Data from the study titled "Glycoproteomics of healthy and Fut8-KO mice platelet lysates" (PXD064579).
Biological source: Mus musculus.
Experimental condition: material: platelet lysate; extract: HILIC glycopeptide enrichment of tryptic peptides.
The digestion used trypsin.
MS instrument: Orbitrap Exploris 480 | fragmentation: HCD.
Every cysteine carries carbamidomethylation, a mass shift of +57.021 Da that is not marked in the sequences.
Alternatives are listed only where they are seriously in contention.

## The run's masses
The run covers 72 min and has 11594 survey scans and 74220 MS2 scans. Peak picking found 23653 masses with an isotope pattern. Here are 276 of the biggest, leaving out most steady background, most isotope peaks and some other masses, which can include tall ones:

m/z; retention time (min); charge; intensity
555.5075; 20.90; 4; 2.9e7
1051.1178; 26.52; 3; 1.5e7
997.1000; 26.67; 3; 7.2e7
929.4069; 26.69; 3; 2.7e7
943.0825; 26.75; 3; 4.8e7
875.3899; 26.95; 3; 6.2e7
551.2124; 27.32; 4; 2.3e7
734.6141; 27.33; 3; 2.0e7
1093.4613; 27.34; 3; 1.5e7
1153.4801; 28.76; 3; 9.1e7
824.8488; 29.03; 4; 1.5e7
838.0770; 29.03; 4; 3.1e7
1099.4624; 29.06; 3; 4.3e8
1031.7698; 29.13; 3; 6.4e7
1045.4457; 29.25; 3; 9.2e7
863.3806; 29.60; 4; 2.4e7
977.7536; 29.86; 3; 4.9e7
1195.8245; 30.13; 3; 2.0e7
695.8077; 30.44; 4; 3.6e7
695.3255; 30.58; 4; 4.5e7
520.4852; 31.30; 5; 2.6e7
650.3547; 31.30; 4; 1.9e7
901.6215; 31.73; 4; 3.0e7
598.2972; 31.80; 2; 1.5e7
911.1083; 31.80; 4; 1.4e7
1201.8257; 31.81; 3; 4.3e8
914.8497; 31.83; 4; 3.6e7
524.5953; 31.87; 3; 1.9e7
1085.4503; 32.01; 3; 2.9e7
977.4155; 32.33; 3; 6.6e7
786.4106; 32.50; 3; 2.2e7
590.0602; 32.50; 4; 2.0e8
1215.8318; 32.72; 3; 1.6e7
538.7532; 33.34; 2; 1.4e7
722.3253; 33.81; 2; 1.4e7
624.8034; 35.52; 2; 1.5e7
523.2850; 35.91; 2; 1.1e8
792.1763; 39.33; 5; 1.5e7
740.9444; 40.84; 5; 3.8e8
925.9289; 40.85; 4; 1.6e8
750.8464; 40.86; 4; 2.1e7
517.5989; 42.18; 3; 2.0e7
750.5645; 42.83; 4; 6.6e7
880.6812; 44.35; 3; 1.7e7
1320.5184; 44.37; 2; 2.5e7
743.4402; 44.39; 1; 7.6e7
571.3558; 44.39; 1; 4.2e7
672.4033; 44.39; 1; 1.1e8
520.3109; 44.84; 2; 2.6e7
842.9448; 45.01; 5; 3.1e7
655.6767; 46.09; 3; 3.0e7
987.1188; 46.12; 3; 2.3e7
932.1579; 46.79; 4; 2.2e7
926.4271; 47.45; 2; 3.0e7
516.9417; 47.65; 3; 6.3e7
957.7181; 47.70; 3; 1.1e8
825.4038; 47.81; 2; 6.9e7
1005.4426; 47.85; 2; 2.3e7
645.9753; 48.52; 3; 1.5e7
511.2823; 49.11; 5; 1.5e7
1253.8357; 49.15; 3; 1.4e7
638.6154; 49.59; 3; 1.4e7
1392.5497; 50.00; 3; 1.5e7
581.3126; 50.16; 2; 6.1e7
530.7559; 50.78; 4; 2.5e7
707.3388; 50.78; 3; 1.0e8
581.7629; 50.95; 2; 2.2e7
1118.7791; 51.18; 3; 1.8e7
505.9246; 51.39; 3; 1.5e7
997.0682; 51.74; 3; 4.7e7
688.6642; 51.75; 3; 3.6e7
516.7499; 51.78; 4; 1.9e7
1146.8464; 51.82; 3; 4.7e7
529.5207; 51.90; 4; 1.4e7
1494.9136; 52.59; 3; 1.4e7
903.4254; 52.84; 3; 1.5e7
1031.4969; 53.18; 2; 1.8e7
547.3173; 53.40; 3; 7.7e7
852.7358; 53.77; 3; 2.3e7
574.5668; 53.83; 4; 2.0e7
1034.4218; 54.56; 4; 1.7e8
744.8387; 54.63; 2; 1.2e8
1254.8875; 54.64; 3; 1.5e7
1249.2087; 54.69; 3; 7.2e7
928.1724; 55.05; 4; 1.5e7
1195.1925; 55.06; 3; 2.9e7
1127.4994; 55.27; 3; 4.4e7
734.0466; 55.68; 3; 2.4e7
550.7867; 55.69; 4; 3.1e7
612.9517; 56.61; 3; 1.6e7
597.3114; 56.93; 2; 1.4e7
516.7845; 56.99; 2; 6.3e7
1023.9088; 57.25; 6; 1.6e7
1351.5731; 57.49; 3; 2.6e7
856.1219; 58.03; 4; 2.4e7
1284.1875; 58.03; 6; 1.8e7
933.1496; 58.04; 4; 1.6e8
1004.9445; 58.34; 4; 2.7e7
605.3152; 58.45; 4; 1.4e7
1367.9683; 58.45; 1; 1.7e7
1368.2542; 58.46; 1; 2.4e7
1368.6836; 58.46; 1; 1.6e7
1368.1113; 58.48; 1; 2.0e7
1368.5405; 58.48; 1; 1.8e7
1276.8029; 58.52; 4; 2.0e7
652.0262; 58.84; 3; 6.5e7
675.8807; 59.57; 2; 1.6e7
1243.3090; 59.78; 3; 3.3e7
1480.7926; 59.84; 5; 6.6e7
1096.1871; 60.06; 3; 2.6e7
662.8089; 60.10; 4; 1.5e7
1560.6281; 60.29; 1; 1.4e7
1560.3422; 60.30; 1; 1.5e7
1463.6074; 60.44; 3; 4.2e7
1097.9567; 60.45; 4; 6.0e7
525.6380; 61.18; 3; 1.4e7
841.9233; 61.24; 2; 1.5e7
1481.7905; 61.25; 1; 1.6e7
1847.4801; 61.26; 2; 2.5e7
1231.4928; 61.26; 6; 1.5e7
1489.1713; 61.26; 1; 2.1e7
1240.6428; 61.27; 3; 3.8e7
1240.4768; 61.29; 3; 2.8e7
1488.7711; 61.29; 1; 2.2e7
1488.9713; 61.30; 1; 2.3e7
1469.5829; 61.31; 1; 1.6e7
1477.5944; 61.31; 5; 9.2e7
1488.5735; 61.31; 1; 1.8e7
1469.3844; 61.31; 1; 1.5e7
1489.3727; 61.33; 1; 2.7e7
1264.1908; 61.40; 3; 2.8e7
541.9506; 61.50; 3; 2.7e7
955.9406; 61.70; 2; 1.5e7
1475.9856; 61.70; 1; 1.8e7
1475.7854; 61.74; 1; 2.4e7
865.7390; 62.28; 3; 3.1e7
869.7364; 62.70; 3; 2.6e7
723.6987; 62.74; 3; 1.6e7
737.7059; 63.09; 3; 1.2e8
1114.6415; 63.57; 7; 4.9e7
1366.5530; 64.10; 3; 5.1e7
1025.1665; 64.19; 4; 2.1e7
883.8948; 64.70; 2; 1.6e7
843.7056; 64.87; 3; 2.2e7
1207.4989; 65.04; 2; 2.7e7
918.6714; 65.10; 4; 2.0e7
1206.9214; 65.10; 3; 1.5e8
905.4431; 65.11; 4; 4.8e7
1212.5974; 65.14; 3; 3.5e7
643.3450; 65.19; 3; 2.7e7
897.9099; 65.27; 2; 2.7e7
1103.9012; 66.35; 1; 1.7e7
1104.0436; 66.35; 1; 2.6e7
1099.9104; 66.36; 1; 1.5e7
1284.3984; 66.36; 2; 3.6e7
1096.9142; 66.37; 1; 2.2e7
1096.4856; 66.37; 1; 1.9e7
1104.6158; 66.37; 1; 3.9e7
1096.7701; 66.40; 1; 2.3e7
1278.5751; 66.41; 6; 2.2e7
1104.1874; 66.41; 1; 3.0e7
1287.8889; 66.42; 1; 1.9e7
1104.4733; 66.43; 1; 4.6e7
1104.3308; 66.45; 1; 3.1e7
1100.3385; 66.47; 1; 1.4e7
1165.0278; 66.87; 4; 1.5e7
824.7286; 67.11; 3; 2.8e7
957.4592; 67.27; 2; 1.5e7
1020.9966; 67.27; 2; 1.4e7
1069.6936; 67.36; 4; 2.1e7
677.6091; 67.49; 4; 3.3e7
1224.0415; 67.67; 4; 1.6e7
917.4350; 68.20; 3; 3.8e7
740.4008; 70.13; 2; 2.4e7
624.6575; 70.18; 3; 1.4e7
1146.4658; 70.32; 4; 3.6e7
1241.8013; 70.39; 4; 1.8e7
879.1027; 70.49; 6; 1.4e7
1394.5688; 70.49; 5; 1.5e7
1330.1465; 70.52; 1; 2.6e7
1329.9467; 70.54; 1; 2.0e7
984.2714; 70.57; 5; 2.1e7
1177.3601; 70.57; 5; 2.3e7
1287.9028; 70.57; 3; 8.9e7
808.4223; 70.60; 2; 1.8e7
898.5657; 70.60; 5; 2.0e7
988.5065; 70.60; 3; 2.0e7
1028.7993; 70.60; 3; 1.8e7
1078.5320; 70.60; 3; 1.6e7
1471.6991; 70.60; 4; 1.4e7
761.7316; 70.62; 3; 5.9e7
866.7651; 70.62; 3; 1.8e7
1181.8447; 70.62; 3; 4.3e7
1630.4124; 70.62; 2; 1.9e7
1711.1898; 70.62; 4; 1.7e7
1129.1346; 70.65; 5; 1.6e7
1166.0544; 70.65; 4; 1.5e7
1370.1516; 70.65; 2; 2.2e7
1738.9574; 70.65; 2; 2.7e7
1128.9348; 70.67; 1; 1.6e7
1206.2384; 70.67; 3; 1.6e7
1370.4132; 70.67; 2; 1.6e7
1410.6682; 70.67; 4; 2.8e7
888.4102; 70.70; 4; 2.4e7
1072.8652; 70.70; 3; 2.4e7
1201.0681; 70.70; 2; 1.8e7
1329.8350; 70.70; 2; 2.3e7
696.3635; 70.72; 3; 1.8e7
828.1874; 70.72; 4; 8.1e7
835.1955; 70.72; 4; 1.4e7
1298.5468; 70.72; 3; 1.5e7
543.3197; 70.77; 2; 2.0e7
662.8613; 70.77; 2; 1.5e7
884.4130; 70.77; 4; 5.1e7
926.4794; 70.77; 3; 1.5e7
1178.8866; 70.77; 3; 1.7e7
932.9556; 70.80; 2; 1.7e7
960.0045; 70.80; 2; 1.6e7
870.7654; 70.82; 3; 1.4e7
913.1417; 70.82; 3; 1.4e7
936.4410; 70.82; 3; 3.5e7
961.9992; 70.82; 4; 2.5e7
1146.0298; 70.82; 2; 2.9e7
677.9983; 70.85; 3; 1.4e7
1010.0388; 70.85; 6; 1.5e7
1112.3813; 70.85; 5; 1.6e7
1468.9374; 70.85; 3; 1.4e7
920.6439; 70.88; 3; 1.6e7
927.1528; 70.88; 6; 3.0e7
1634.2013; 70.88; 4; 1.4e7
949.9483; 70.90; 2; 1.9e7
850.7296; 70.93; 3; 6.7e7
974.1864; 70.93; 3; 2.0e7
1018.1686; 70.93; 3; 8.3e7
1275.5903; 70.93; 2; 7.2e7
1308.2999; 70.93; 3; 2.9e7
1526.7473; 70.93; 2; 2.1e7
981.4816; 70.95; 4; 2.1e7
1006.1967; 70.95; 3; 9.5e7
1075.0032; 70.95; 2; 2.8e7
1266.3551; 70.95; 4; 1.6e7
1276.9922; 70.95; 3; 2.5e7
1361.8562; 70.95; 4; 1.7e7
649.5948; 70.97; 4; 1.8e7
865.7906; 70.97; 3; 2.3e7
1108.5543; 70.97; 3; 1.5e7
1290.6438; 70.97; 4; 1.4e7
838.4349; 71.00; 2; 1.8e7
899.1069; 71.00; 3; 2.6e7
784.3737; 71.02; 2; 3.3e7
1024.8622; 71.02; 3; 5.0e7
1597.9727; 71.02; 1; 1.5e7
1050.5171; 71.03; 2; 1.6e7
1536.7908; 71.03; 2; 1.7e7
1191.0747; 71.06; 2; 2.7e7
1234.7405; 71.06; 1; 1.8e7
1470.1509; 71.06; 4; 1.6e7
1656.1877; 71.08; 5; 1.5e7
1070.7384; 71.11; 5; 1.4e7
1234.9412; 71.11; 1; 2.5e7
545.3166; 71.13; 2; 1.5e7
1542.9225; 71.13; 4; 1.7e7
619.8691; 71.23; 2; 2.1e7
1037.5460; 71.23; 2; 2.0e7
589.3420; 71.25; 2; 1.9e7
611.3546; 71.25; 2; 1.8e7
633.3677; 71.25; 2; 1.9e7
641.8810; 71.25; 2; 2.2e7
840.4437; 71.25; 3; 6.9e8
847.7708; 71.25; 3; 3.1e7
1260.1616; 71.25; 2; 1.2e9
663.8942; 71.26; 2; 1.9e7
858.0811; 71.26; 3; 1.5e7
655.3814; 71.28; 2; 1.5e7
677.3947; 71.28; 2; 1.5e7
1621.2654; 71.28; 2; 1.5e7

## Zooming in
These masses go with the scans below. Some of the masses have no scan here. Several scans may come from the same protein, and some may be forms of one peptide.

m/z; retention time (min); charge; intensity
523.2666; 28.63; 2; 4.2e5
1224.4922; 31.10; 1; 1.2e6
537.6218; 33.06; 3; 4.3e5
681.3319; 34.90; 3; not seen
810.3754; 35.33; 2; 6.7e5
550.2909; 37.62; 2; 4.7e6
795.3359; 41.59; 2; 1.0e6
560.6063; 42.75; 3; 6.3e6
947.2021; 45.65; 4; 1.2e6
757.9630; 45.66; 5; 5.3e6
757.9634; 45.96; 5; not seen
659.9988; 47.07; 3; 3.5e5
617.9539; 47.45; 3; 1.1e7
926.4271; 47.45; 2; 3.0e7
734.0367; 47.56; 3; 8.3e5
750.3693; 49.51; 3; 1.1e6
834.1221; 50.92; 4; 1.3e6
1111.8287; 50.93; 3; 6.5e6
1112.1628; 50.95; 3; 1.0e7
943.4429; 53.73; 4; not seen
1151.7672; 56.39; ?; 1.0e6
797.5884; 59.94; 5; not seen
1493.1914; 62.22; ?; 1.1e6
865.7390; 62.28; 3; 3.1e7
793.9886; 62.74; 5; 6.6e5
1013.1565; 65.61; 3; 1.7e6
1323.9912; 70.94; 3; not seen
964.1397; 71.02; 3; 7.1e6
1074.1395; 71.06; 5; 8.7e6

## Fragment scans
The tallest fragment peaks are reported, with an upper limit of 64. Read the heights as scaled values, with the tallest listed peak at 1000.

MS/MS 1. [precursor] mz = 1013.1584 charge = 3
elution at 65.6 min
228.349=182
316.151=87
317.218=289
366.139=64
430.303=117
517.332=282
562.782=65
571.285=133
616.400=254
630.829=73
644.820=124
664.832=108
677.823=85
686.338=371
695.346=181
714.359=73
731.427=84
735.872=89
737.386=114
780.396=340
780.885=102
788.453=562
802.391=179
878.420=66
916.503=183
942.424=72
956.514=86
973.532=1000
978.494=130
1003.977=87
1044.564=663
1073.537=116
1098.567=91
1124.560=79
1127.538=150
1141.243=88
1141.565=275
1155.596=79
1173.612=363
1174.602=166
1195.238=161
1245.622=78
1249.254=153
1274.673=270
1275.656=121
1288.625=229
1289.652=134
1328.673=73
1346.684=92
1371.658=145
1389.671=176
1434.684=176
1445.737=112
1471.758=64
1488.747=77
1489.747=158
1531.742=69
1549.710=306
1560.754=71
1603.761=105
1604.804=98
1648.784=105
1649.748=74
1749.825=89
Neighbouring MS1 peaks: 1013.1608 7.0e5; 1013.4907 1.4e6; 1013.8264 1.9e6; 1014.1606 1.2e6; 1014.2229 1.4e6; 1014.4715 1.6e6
Peptide candidates: {"TGLK(carb)AHEPTYFTVDCTEAGQGDVSIGIK": "90%"}
Labelled peaks:
y3 +GIK: 317.218
y4 +I: 430.303
y5 +S: 517.332
y6 +V: 616.400
y7 +D: 731.427
y8 +G: 788.453
y9 +Q: 916.503
y10 +G: 973.532
y11 +A: 1044.564
y12 +E: 1173.612
y13 +T: 1274.673
y14 +C: 1434.684
y15 +D: 1549.710
y16 +V: 1648.784
y17 +T: 1749.825
b7: 780.396
b9 +PT: 978.494
b10 +Y: 1141.565
b10 2+: 571.285
b11 +F: 1288.625
b11 2+: 644.820
b12 +T: 1389.671
b12 2+: 695.346
b13 +V: 1488.747
b14 +D: 1603.761
b14 2+: 802.391
y10-NH3: 956.514
y12-H2O: 1155.596
b10-NH3 2+: 562.782
b12-H2O: 1371.658
b12-H2O 2+: 686.338
b13-H2O 2+: 735.872
TVD internal: 316.151

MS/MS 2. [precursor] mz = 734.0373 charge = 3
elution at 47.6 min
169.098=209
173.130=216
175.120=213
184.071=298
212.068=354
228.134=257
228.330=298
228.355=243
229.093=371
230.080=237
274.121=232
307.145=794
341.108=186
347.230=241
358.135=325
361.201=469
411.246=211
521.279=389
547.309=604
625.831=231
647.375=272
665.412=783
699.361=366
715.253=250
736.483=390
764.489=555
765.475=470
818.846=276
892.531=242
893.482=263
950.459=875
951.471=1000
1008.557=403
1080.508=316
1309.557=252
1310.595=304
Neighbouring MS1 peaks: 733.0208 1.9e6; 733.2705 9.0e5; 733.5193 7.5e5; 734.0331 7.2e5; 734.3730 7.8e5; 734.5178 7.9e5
Peptide candidates: {"APLRVQVQDNEGCSVEATVK": "90%"}
Labelled peaks:
y3 +TVK: 347.230
y5 +EA: 547.309
y9: 950.459
b2 +AP: 169.098
b6: 665.412
b7 +V: 764.489
b8 +Q: 892.531
b11 2+ +DNE: 625.831
y17-NH3 2+: 951.471
a7: 736.483
QDN internal: 358.135

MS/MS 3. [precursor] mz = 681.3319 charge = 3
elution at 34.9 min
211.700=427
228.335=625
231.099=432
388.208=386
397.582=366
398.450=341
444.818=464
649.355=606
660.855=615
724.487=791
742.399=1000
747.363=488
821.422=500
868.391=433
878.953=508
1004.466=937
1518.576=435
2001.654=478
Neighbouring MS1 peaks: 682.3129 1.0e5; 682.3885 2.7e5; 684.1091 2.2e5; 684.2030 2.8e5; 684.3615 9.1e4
Peptide candidates: {"DNGNGTYSCSYVPRKPVK": "60%", "none of these": "40%"}
Labelled peaks:
y6: 724.487
y11 2+: 660.855
y12 2+ +Y: 742.399
y14 2+ +GT: 821.422

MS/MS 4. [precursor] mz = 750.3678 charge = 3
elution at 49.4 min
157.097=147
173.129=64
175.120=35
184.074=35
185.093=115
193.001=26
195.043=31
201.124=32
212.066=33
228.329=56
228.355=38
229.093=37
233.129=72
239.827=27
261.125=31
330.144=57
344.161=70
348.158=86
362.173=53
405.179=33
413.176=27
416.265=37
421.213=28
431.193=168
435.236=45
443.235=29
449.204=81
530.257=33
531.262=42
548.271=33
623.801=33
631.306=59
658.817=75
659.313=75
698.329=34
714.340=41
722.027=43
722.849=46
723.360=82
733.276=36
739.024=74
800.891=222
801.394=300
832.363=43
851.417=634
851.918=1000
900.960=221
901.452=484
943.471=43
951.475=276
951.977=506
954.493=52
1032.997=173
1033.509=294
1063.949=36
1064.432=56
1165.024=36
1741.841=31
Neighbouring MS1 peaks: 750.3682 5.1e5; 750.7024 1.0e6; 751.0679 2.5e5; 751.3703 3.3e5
Peptide candidates: {"SPYTVTVGQACNPAACRAIGR": "90%"}
Labelled peaks:
y1 +R: 175.120
y4 +AIG: 416.265
y12 2+: 658.817
y13 2+ +Q: 722.849
y15 2+ +VG: 800.891
y16 2+ +T: 851.417
y17 2+ +V: 900.960
y18 2+ +T: 951.475
y19 2+ +Y: 1032.997
b2 +SP: 185.093
b3 +Y: 348.158
b4 +T: 449.204
b5 +V: 548.271
y9-NH3: 954.493
y13-NH3 2+: 714.340
b3-H2O: 330.144
b4-H2O: 431.193
b5-H2O: 530.257
b6-H2O: 631.306
a2: 157.097
PYT-H2O internal: 344.161
PYT internal: 362.173
y12 2+ 13C: 659.313
y15 2+ 13C: 801.394
y16 2+ 13C: 851.918
y18 2+ 13C: 951.977

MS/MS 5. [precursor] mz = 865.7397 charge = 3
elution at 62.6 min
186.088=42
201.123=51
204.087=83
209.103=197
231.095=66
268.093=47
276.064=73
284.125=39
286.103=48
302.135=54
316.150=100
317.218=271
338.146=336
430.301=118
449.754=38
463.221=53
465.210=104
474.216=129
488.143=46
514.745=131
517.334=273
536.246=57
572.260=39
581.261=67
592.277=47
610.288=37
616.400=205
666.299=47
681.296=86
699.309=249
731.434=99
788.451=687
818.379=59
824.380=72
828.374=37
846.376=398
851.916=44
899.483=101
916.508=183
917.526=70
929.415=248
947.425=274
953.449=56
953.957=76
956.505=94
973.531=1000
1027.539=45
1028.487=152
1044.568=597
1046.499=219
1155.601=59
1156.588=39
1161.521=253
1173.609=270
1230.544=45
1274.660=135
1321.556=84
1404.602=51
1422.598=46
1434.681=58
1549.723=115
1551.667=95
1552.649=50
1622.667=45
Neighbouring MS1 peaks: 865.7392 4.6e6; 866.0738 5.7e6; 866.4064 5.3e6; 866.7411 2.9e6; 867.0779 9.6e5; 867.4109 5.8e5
Relative to scan 1, this peptide measures about 442.26 Da lighter. Recurring here: that scan's y8, y9, y10, y11, y12, y13, y14 and y15. Moved by the same mass: that scan's b7 to 338.146 (b3 here), b9 to 536.246 (b5 here), b10 to 699.309 (b6 here), b11 to 846.376 (b7 here), b12 to 947.425 (b8 here).
Peptide candidates: {"AHEPTYFTVDCTEAGQGDVSIGIK": "99%"}
Labelled peaks:
y3 +GIK: 317.218
y4 +I: 430.301
y5 +S: 517.334
y6 +V: 616.400
y7 +D: 731.434
y8 +G: 788.451
y9 +Q: 916.508
y10 +G: 973.531
y11 +A: 1044.568
y12 +E: 1173.609
y13 +T: 1274.660
y14 +C: 1434.681
y15 +D: 1549.723
b2 +AH: 209.103
b3 +E: 338.146
b5 +PT: 536.246
b6 +Y: 699.309
b7 +F: 846.376
b8 +T: 947.425
b8 2+: 474.216
b9 +V: 1046.499
b10 +D: 1161.521
b10 2+: 581.261
b11 +C: 1321.556
b12 +T: 1422.598
b14 +EA: 1622.667
y9-NH3: 899.483
y9-H2O 2+: 449.754
y10-NH3: 956.505
y11-NH3: 1027.539
y12-H2O: 1155.601
y12-NH3: 1156.588
b6-H2O: 681.296
b7-H2O: 828.374
b8-H2O: 929.415
b8-H2O 2+: 465.210
b9-H2O: 1028.487
b9-H2O 2+: 514.745
b10-H2O 2+: 572.260
a7: 818.379
GQ internal: 186.088
TV internal: 201.123
DC internal: 276.064
TEA-H2O internal: 284.125
TEA internal: 302.135
TVD internal: 316.150
FTVD internal: 463.221
PTYFT internal: 610.288

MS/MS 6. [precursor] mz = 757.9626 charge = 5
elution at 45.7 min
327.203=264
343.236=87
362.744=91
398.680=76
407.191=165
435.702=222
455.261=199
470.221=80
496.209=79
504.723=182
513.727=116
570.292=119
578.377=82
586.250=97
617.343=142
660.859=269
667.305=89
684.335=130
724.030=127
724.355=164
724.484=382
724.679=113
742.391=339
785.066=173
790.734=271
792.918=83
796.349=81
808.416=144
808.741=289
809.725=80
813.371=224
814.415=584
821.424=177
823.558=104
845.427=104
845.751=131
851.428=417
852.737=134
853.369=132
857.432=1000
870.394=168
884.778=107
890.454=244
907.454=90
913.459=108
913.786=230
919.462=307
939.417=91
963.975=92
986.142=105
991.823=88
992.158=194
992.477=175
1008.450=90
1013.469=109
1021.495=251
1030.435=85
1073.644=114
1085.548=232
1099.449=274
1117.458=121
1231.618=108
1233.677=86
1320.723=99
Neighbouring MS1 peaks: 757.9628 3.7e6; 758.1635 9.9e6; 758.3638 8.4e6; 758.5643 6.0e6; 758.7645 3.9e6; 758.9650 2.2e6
Peptide candidates: {"VQVQDNEGCSVEATVKDNGNGTYSCSYVPRKPVK": "99%"}
Labelled peaks:
y3 +PVK: 343.236
y6 +PRK: 724.484
y6 2+: 362.744
y7 +V: 823.558
y9 +SY: 1073.644
y10 +C: 1233.677
y10 2+: 617.343
y11 +S: 1320.723
y11 2+: 660.859
y12 2+ +Y: 742.391
y13 2+ +T: 792.918
y14 2+ +G: 821.424
y17 2+ +NGN: 963.975
y18 2+ +D: 1021.495
y19 2+ +K: 1085.548
y19 3+: 724.030
y21 3+ +TV: 790.734
y22 3+ +A: 814.415
y23 3+ +E: 857.432
y24 3+ +V: 890.454
y25 3+ +S: 919.462
y27 3+ +GC: 991.823
b3 +VQV: 327.203
b4 +Q: 455.261
b5 +D: 570.292
b6 +N: 684.335
b7 +E: 813.371
b8 +G: 870.394
b9 +C: 1030.435
b10 +S: 1117.458
b6-NH3: 667.305
b7-NH3: 796.349
b8-NH3: 853.369
b10-H2O: 1099.449
PRKPV internal: 578.377
y27 3+ 13C: 992.158

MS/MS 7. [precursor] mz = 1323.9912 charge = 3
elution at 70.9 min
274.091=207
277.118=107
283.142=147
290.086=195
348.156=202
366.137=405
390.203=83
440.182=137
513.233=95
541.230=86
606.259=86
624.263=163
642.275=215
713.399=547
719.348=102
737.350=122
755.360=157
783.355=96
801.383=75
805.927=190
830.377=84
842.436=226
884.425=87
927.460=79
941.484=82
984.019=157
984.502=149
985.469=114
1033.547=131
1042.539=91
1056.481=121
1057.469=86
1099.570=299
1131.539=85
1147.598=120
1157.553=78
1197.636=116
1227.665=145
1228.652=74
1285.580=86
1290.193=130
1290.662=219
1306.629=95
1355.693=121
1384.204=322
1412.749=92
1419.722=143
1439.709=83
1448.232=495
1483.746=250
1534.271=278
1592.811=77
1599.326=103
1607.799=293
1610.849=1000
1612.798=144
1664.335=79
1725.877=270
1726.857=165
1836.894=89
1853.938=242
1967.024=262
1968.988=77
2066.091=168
Peptide candidates: {"TTYFEIFTAGAGMGEVEVVIQDPTGQKGTVEPQLEAR as its M+1 isotope": "99%"}
Labelled peaks:
y6: 713.399
y7 +E: 842.436
y9 +TV: 1042.539
y10 +G: 1099.570
y11 +K: 1227.665
y13 +GQ: 1412.749
y15 +PT: 1610.849
y15 2+: 805.927
y16 +D: 1725.877
y17 +Q: 1853.938
y17 2+: 927.460
y18 +I: 1967.024
y18 2+: 984.019
y19 +V: 2066.091
y19 2+: 1033.547
y21 2+ +EV: 1147.598
y25 2+: 1355.693
y26 2+ +G: 1384.204
y27 2+ +A: 1419.722
y28 2+ +G: 1448.232
y29 2+ +A: 1483.746
y30 2+ +T: 1534.271
y31 2+ +F: 1607.799
y32 2+ +I: 1664.335
b4: 513.233
b5 +E: 642.275
b6 +I: 755.360
b10: 1131.539
y15-H2O: 1592.811
y17-NH3: 1836.894
y28-NH3 2+: 1439.709
b3-H2O: 348.156
b5-H2O: 624.263
b6-H2O: 737.350
b7-H2O: 884.425
b8-H2O: 985.469
FE internal: 277.118
FEI internal: 390.203
YFE internal: 440.182
TYFE internal: 541.230

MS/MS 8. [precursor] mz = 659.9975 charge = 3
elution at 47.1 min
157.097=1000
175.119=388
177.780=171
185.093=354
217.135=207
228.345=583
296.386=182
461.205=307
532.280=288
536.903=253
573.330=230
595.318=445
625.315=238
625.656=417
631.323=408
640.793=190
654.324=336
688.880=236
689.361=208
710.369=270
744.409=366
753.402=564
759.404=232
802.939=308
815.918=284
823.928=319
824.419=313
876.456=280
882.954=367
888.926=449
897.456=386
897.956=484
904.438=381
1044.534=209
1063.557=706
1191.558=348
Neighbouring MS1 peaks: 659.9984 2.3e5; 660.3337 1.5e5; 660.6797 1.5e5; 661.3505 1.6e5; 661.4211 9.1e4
Peptide candidates: {"SPFEVKVGTECGNQK(carb)VR": "35%", "none of these": "65%"}
Labelled peaks:
y1 +R: 175.119
y6: 744.409
y7 +C: 904.438
y10 +GTE: 1191.558
y13 2+ +VKV: 759.404
y14 2+ +E: 823.928
y15 2+ +F: 897.456
b2 +SP: 185.093
b4 +FE: 461.205
y15-NH3 2+: 888.926
a2: 157.097
precursor-NH3 3+: 654.324
y15 2+ 13C: 897.956

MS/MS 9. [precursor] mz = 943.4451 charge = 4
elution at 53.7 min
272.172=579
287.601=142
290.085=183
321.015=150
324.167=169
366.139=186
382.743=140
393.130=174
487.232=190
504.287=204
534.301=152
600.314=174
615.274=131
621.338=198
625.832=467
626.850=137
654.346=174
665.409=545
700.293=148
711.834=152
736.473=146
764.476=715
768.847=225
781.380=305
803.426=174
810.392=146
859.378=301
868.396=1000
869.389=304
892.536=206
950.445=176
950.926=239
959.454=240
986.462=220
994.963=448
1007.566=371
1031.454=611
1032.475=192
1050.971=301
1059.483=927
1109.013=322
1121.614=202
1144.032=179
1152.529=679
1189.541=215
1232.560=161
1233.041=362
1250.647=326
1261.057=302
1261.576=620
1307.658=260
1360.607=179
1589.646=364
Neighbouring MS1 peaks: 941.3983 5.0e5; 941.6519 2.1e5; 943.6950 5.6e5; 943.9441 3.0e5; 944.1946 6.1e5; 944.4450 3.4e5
Relative to scan 2, this peptide measures about 1570.66 Da heavier. Shared peaks include scan 2's b6, b7, b8 and b11 2+.
Peptide candidates: {"APLRVQVQDNEGCSVEATVKDNGNGTYSCSYVPR": "99%"}
Labelled peaks:
y2 +PR: 272.172
y4 +YV: 534.301
y5 +S: 621.338
y6 +C: 781.380
y7 +S: 868.396
y8 +Y: 1031.454
y10 +GT: 1189.541
y12 +GN: 1360.607
y14 +DN: 1589.646
y15 2+ +K: 859.378
y17 2+ +TV: 959.454
y18 2+ +A: 994.963
y19 2+ +E: 1059.483
y20 2+ +V: 1109.013
y21 2+ +S: 1152.529
y22 2+ +C: 1232.560
y23 2+ +G: 1261.057
b6: 665.409
b7 +V: 764.476
b7 2+: 382.743
b8 +Q: 892.536
b9 +D: 1007.566
b9 2+: 504.287
b10 +N: 1121.614
b11 +E: 1250.647
b11 2+: 625.832
b12 +G: 1307.658
b12 2+: 654.346
y17-H2O 2+: 950.445
y17-NH3 2+: 950.926
y18-NH3 2+: 986.462
y19-NH3 2+: 1050.971
y21-NH3 2+: 1144.032

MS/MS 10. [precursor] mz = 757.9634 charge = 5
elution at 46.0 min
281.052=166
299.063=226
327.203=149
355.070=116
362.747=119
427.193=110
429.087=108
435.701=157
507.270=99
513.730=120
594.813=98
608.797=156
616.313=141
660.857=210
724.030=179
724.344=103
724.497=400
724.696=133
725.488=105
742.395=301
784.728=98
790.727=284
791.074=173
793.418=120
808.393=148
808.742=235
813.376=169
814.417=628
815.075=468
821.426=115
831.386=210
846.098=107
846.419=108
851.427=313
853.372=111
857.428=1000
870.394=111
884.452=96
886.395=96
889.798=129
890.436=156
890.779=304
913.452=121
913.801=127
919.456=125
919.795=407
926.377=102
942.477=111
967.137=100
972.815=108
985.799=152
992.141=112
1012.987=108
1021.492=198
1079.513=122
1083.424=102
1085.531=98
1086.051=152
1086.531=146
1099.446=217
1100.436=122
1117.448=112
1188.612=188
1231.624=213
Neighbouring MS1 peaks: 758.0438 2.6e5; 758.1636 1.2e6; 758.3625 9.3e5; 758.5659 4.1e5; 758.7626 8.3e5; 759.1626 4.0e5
Same precursor as scan 6 and at about the same time. Shared peaks include that scan's y18 2+, y19 2+, y19 3+, y21 3+, y22 3+, y23 3+, y24 3+ and y25 3+.
Peptide candidates: {"VQVQDNEGCSVEATVKDNGNGTYSCSYVPRKPVK": "90%"}
Labelled peaks:
y6: 724.497
y6 2+: 362.747
y11 2+: 660.857
y12 2+ +Y: 742.395
y14 2+ +GT: 821.426
y18 2+: 1021.492
y19 2+ +K: 1085.531
y19 3+: 724.030
y21 3+ +TV: 790.727
y22 3+ +A: 814.417
y23 3+ +E: 857.428
y24 3+ +V: 890.436
y25 3+ +S: 919.456
y26 3+ +C: 972.815
b3 +VQV: 327.203
b7: 813.376
b8 +G: 870.394
b10 +CS: 1117.448
y18-NH3 2+: 1012.987
b8-NH3: 853.372
b10-H2O: 1099.446
b10-NH3: 1100.436

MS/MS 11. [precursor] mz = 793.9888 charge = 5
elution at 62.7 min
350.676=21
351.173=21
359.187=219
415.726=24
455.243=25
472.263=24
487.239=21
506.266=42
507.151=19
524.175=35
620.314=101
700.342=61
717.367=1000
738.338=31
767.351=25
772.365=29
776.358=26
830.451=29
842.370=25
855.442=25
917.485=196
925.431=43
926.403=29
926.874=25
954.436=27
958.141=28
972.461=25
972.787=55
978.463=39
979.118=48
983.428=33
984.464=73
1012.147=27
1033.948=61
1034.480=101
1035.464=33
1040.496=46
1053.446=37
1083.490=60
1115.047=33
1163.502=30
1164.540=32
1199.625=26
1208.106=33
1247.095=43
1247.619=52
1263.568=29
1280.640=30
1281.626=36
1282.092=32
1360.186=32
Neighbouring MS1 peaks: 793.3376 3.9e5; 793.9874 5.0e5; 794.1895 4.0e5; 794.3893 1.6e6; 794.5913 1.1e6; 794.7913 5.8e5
Peptide candidates: {"DNGNGTYSCSYVPRKPVKHTAMVSWGGVSIPNSPFR": "60%", "none of these": "40%"}
Labelled peaks:
y4: 506.266
y5 +N: 620.314
y6 +P: 717.367
y6 2+: 359.187
y7 +I: 830.451
y7 2+: 415.726
y8 +S: 917.485
y6-NH3: 700.342
y6-NH3 2+: 350.676

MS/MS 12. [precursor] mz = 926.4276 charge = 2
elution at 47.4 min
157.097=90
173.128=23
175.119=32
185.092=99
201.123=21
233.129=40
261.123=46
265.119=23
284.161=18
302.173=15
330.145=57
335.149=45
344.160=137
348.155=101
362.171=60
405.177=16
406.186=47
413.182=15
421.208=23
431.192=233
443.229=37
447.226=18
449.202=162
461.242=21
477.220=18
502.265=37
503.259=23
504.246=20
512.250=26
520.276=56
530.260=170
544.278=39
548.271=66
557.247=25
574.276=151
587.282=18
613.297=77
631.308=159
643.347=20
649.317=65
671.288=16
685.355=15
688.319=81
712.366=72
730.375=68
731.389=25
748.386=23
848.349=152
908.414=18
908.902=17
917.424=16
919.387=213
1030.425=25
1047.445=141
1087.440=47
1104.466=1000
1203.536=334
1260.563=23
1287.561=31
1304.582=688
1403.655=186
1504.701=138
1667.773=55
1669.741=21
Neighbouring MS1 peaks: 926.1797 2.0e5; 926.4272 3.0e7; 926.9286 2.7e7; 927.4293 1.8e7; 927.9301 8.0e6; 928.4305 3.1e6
Relative to scan 4, this peptide measures about 397.24 Da lighter. The peaks in common include that scan's b2, b3, b4, b5 and y1.
Peptide candidates: {"SPYTVTVGQACNPAACR": "99%"}
Labelled peaks:
y1 +R: 175.119
y2 +C: 335.149
y3 +A: 406.186
y4 +A: 477.220
y5 +P: 574.276
y6 +N: 688.319
y7 +C: 848.349
y8 +A: 919.387
y9 +Q: 1047.445
y10 +G: 1104.466
y11 +V: 1203.536
y12 +T: 1304.582
y13 +V: 1403.655
y14 +T: 1504.701
y15 +Y: 1667.773
b2 +SP: 185.092
b3 +Y: 348.155
b4 +T: 449.202
b5 +V: 548.271
b6 +T: 649.317
b7 +V: 748.386
y5-NH3: 557.247
y6-NH3: 671.288
y9-NH3: 1030.425
y10-NH3: 1087.440
y12-NH3: 1287.561
b3-H2O: 330.145
b4-H2O: 431.192
b5-H2O: 530.260
b6-H2O: 631.308
b7-H2O: 730.375
b12-H2O: 1260.563
a2: 157.097
a4: 421.208
a5: 520.276
precursor-H2O 2+: 917.424
TV-CO internal: 173.128
TV internal: 201.123
PY-CO internal: 233.129
PY internal: 261.123
YT internal: 265.119
TVT-H2O internal: 284.161
TVT internal: 302.173
PYT-H2O internal: 344.160
PYT internal: 362.171
PYTV internal: 461.242

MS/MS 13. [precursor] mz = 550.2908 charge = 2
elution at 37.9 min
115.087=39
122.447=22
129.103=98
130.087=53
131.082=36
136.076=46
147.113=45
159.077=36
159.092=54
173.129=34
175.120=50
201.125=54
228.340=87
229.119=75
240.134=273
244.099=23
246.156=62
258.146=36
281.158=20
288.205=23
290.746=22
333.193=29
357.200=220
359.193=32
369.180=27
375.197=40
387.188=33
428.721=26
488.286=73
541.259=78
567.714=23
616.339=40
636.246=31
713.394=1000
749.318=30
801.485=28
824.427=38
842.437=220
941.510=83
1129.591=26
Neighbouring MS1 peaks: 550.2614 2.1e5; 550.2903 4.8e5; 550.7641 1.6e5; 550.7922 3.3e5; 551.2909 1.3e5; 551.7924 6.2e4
Peptide candidates: {"GTVEPQLEAR": "99%"}
Labelled peaks:
y1 +R: 175.120
y2 +A: 246.156
y3 +E: 375.197
y4 +L: 488.286
y5 +Q: 616.339
y6 +P: 713.394
y6 2+: 357.200
y7 +E: 842.437
y8 +V: 941.510
b2 +GT: 159.077
b3 +V: 258.146
b4 +E: 387.188
y7-H2O: 824.427
b3-H2O: 240.134
b4-H2O: 369.180
a2: 131.082
a4: 359.193
TV-CO internal: 173.129
TV internal: 201.125
VE internal: 229.119

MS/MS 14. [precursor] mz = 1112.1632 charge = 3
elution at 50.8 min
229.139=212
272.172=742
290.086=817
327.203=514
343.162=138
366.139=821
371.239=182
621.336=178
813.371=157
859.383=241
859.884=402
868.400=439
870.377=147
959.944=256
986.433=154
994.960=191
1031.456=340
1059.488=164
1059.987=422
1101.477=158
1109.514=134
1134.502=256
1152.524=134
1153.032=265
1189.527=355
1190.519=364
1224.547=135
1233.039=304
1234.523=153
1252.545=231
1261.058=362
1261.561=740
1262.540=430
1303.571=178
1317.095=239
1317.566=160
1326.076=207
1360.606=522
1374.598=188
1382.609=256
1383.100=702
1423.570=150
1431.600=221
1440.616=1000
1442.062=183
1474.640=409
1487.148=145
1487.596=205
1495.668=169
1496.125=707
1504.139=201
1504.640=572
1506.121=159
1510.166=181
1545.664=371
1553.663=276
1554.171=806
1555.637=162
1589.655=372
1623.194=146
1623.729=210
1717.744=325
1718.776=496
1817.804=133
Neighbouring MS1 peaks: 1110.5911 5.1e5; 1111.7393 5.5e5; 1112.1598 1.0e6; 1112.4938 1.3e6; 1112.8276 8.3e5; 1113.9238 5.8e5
Peptide candidates: unidentified

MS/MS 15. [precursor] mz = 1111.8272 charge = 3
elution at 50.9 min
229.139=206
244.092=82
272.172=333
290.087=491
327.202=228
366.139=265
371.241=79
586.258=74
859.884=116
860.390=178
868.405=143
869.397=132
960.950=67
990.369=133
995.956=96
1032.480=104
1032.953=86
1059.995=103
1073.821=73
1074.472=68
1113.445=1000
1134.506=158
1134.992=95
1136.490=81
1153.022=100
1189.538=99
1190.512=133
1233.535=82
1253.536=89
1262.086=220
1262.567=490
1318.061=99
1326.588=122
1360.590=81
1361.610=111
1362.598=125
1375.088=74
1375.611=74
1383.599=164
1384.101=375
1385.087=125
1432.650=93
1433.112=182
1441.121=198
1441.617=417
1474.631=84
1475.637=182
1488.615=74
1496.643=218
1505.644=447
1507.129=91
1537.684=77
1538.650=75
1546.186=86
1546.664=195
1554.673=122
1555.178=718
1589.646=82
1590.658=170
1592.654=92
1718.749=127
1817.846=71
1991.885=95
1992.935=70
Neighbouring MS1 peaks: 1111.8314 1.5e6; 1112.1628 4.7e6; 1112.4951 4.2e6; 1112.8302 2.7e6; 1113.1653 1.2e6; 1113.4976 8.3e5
Compared with scan 9, this peptide measures about 437.29 Da lighter. Recurring here: scan 9's y2, y7, y10, y12 and y14.
Peptide candidates: {"VQVQDNEGCSVEATVKDNGNGTYSCSYVPR": "90%"}
Labelled peaks:
y2 +PR: 272.172
y3 +V: 371.241
y7: 868.405
y10 +GTY: 1189.538
y12 +GN: 1360.590
y13 +N: 1474.631
y14 +D: 1589.646
b3 +VQV: 327.202
b23 2+: 1233.535
y10-H2O 2+: 586.258

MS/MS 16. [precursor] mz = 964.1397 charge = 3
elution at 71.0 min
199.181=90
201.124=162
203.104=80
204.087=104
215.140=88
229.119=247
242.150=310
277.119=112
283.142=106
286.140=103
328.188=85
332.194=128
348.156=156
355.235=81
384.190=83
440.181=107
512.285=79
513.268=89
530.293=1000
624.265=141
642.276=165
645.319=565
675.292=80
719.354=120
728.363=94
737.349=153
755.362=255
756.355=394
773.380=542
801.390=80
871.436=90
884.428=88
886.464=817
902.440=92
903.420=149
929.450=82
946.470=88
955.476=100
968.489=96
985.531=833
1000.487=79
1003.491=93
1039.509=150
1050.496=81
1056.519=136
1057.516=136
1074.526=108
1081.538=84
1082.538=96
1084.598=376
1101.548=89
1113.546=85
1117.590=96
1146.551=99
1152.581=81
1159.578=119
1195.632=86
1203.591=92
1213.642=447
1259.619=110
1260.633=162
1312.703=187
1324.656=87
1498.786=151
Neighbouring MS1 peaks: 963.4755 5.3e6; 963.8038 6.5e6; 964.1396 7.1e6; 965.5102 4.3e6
Peptide candidates: {"TTYFEIFTAGAGMGEVEVVIQDPTGQK as its M+2 isotope": "99%"}
Labelled peaks:
y3 +GQK: 332.194
y5 +PT: 530.293
y6 +D: 645.319
y7 +Q: 773.380
y8 +I: 886.464
y9 +V: 985.531
y10 +V: 1084.598
y11 +E: 1213.642
y12 +V: 1312.703
y14 +GE: 1498.786
b2 +TT: 203.104
b5 +YFE: 642.276
b6 +I: 755.362
b7 +F: 902.440
b8 +T: 1003.491
b9 +A: 1074.526
b12 +GAG: 1259.619
y5-H2O: 512.285
y5-NH3: 513.268
y7-NH3: 756.355
y9-NH3: 968.489
y11-H2O: 1195.632
b3-H2O: 348.156
b5-H2O: 624.265
b6-H2O: 737.349
b7-H2O: 884.428
b9-H2O: 1056.519
b10-H2O: 1113.546
EV-CO internal: 201.124
EV internal: 229.119
IQ internal: 242.150
FE internal: 277.119
GEV internal: 286.140
VEV internal: 328.188
PTGQ internal: 384.190
YFE internal: 440.181
b9-H2O 13C: 1057.516
b12 13C: 1260.633

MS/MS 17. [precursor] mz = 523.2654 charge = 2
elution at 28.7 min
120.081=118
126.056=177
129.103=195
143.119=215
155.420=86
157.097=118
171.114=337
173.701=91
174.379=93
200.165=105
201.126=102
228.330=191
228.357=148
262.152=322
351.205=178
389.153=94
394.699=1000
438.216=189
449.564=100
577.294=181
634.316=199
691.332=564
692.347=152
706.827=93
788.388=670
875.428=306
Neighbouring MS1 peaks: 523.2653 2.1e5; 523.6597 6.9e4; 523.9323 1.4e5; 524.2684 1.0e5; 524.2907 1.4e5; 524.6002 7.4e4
Peptide candidates: {"VASPGGSIDSR": "99%"}
Labelled peaks:
y2 +SR: 262.152
y5 +SID: 577.294
y6 +G: 634.316
y7 +G: 691.332
y8 +P: 788.388
y8 2+: 394.699
y9 +S: 875.428
y9 2+: 438.216
b2 +VA: 171.114
a2: 143.119
SI internal: 201.126

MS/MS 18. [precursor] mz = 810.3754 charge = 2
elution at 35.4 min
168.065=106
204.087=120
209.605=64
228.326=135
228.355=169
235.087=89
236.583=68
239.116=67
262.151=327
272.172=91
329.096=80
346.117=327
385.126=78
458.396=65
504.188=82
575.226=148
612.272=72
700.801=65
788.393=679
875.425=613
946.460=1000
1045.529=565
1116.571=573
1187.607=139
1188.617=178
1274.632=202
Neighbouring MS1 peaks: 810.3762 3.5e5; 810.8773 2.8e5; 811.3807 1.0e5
Compared with scan 17, this peptide measures about 574.22 Da heavier. Shared peaks include scan 17's y2, y8 and y9.
Peptide candidates: {"CGQSAAVASPGGSIDSR": "99%"}
Labelled peaks:
y2 +SR: 262.151
y8: 788.393
y9 +S: 875.425
y10 +A: 946.460
y11 +V: 1045.529
y12 +A: 1116.571
y13 +A: 1187.607
y14 +S: 1274.632
b3 +CGQ: 346.117
b5 +SA: 504.188
b6 +A: 575.226
b3-NH3: 329.096
y13 13C: 1188.617

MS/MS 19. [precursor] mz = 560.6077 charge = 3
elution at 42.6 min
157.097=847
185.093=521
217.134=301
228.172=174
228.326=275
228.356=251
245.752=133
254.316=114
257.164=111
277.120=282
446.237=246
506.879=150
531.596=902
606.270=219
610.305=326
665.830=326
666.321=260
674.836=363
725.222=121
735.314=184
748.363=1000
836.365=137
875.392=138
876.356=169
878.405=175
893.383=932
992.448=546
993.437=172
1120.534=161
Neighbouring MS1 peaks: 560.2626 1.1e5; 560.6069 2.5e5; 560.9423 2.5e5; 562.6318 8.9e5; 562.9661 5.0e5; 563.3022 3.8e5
Peptide candidates: {"SPFEVKVGTECGNQK": "99%"}
Labelled peaks:
y4: 446.237
y5 +C: 606.270
y6 +E: 735.314
y7 +T: 836.365
y8 +G: 893.383
y9 +V: 992.448
y10 +K: 1120.534
y11 2+ +V: 610.305
y12 2+ +E: 674.836
y13 2+ +F: 748.363
y14 3+ +P: 531.596
b2 +SP: 185.093
y2-H2O: 257.164
y8-NH3: 876.356
y12-H2O 2+: 665.830
y12-NH3 2+: 666.321
a2: 157.097
VK internal: 228.172
FE internal: 277.120

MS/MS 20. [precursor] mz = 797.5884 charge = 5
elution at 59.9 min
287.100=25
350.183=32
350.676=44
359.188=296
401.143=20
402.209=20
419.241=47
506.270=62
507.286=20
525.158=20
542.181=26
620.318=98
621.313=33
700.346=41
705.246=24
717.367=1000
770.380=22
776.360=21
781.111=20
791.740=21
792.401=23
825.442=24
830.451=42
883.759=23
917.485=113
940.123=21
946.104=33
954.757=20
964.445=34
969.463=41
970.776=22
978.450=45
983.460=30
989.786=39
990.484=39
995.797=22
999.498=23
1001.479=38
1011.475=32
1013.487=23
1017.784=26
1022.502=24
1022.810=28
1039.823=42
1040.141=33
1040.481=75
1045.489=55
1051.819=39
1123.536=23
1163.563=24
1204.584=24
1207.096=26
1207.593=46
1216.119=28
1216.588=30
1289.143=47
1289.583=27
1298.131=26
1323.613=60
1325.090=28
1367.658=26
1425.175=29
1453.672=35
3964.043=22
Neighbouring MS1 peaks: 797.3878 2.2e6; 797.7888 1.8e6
Peptide candidates: {"DNGNGTYSCSYVPRKPVKHTAM(ox)VSWGGVSIPNSPFR as its M+2 isotope": "45%", "DNGN(deam)GTYSCSYVPRKPVKHTAM(ox)VSWGGVSIPNSPFR as its M+1 isotope": "10%", "none of these": "45%"}
A deamidated peptide is hard to tell from a heavier isotope of the unmodified one.
Labelled peaks, assuming the first:
y3 +PFR: 419.241
y4 +S: 506.270
y5 +N: 620.318
y6 +P: 717.367
y6 2+: 359.188
y7 +I: 830.451
y8 +S: 917.485
b3 +DNG: 287.100
b4 +N: 401.143
b28 3+: 1022.502
y3-NH3: 402.209
y6-NH3: 700.346
y6-H2O 2+: 350.183
y6-NH3 2+: 350.676
b6-NH3: 542.181
b7-NH3: 705.246
b24-NH3 2+: 1325.090

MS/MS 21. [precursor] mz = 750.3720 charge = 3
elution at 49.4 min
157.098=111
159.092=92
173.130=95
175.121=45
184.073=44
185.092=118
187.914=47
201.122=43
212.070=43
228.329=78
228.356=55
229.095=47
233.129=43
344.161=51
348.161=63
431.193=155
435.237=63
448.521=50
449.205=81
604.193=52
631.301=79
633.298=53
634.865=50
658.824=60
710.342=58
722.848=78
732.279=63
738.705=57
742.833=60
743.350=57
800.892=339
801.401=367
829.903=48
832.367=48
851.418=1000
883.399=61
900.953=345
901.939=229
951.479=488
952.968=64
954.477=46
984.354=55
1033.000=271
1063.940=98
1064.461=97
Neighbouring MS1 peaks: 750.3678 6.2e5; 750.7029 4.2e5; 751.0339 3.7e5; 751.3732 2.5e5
The same precursor as scan 4 and at about the same time. Shared peaks include scan 4's y1, y12 2+, y13 2+, y15 2+, y16 2+, y17 2+, y18 2+ and y19 2+.
Peptide candidates: {"SPYTVTVGQACNPAACRAIGR": "90%"}
Labelled peaks:
y1 +R: 175.121
y12 2+: 658.824
y13 2+ +Q: 722.848
y15 2+ +VG: 800.892
y16 2+ +T: 851.418
y17 2+ +V: 900.953
y18 2+ +T: 951.479
y19 2+ +Y: 1033.000
b2 +SP: 185.092
b3 +Y: 348.161
b4 +T: 449.205
y9-NH3: 954.477
y14-NH3 2+: 742.833
b4-H2O: 431.193
b6-H2O: 631.301
a2: 157.098
TV-CO internal: 173.130
TV internal: 201.122

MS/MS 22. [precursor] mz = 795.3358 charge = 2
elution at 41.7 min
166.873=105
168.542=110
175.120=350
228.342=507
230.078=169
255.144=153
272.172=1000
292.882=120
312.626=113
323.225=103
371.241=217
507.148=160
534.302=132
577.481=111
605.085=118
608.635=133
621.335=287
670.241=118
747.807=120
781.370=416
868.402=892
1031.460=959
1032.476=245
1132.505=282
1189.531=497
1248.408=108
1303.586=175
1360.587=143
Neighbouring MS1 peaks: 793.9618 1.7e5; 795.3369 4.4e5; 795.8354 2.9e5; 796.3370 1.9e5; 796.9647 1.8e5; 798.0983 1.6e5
Against scan 15, this peptide measures about 1743.80 Da lighter. The peaks in common include that scan's y2, y3, y7, y10 and y12.
Peptide candidates: {"DNGNGTYSCSYVPR": "99%"}
Labelled peaks:
y1 +R: 175.120
y2 +P: 272.172
y3 +V: 371.241
y4 +Y: 534.302
y5 +S: 621.335
y6 +C: 781.370
y7 +S: 868.402
y8 +Y: 1031.460
y9 +T: 1132.505
y10 +G: 1189.531
y11 +N: 1303.586
y12 +G: 1360.587
b2 +DN: 230.078
y2-NH3: 255.144

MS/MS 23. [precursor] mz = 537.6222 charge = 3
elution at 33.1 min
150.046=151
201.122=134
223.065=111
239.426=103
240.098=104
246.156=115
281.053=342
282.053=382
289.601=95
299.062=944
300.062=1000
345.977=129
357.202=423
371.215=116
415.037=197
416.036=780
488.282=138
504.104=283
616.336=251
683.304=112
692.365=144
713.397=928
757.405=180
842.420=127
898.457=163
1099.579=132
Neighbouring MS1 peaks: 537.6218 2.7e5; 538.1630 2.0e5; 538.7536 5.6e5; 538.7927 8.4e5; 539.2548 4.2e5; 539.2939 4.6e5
Against scan 13, the neutral mass is about 511.28 Da heavier. Shared peaks include that scan's y2, y4, y5, y6, y6 2+ and y7. Moved by the same mass: scan 13's b4 to 898.457 (b9 here).
Peptide candidates: {"PTGQKGTVEPQLEAR": "99%"}
Labelled peaks:
y2 +AR: 246.156
y4 +LE: 488.282
y5 +Q: 616.336
y6 +P: 713.397
y6 2+: 357.202
y7 +E: 842.420
y10 +GTV: 1099.579
y14 2+: 757.405
b9: 898.457

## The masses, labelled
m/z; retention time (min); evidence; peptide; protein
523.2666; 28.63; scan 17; VASPGGSIDSR; Flna
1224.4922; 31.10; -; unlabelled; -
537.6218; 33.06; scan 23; PTGQKGTVEPQLEAR; Flna
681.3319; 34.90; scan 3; DNGNGTYSCSYVPRKPVK (uncertain); Flna, if the peptide is right
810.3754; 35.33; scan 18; CGQSAAVASPGGSIDSR; Flna
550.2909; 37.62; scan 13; GTVEPQLEAR; Flna
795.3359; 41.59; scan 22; DNGNGTYSCSYVPR; Flna
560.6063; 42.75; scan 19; SPFEVKVGTECGNQK; Flna
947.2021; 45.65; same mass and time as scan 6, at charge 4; VQVQDNEGCSVEATVKDNGNGTYSCSYVPRKPVK; Flna
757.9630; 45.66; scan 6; VQVQDNEGCSVEATVKDNGNGTYSCSYVPRKPVK; Flna
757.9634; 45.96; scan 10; VQVQDNEGCSVEATVKDNGNGTYSCSYVPRKPVK; Flna
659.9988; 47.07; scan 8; SPFEVKVGTECGNQK(carb)VR (only a guess); Flna, if the peptide is right
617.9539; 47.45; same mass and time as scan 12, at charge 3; SPYTVTVGQACNPAACR; Flna
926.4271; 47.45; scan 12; SPYTVTVGQACNPAACR; Flna
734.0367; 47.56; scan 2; APLRVQVQDNEGCSVEATVK; Flna
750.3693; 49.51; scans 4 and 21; SPYTVTVGQACNPAACRAIGR; Flna
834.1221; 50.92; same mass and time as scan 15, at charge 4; VQVQDNEGCSVEATVKDNGNGTYSCSYVPR; Flna
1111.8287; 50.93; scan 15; VQVQDNEGCSVEATVKDNGNGTYSCSYVPR; Flna
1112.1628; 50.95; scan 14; unlabelled; -
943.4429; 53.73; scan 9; APLRVQVQDNEGCSVEATVKDNGNGTYSCSYVPR; Flna
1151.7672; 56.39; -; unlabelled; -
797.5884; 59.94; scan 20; DNGNGTYSCSYVPRKPVKHTAM(ox)VSWGGVSIPNSPFR as its M+2 isotope (only a guess); Flna, if the peptide is right
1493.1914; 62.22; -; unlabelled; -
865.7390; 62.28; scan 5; AHEPTYFTVDCTEAGQGDVSIGIK; Flna
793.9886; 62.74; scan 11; DNGNGTYSCSYVPRKPVKHTAMVSWGGVSIPNSPFR (uncertain); Flna, if the peptide is right
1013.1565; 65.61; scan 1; TGLK(carb)AHEPTYFTVDCTEAGQGDVSIGIK; Flna
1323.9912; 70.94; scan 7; TTYFEIFTAGAGMGEVEVVIQDPTGQKGTVEPQLEAR as its M+1 isotope; Flna
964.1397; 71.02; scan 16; TTYFEIFTAGAGMGEVEVVIQDPTGQK as its M+2 isotope; Flna
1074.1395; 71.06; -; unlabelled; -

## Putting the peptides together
- Scans 1, 2, 4, 5, 6, 7, 9, 10, 12, 13, 15, 16, 17, 18, 19, 21, 22 and 23: 16 peptides of Filamin-A (Flna, Q8BTM8). These scans cover residues 8-24, 401-437, 468-488, 564-578, 705-742 and 782-809 of its 2647 residues. Scans 3, 8, 11 and 20 may belong here too.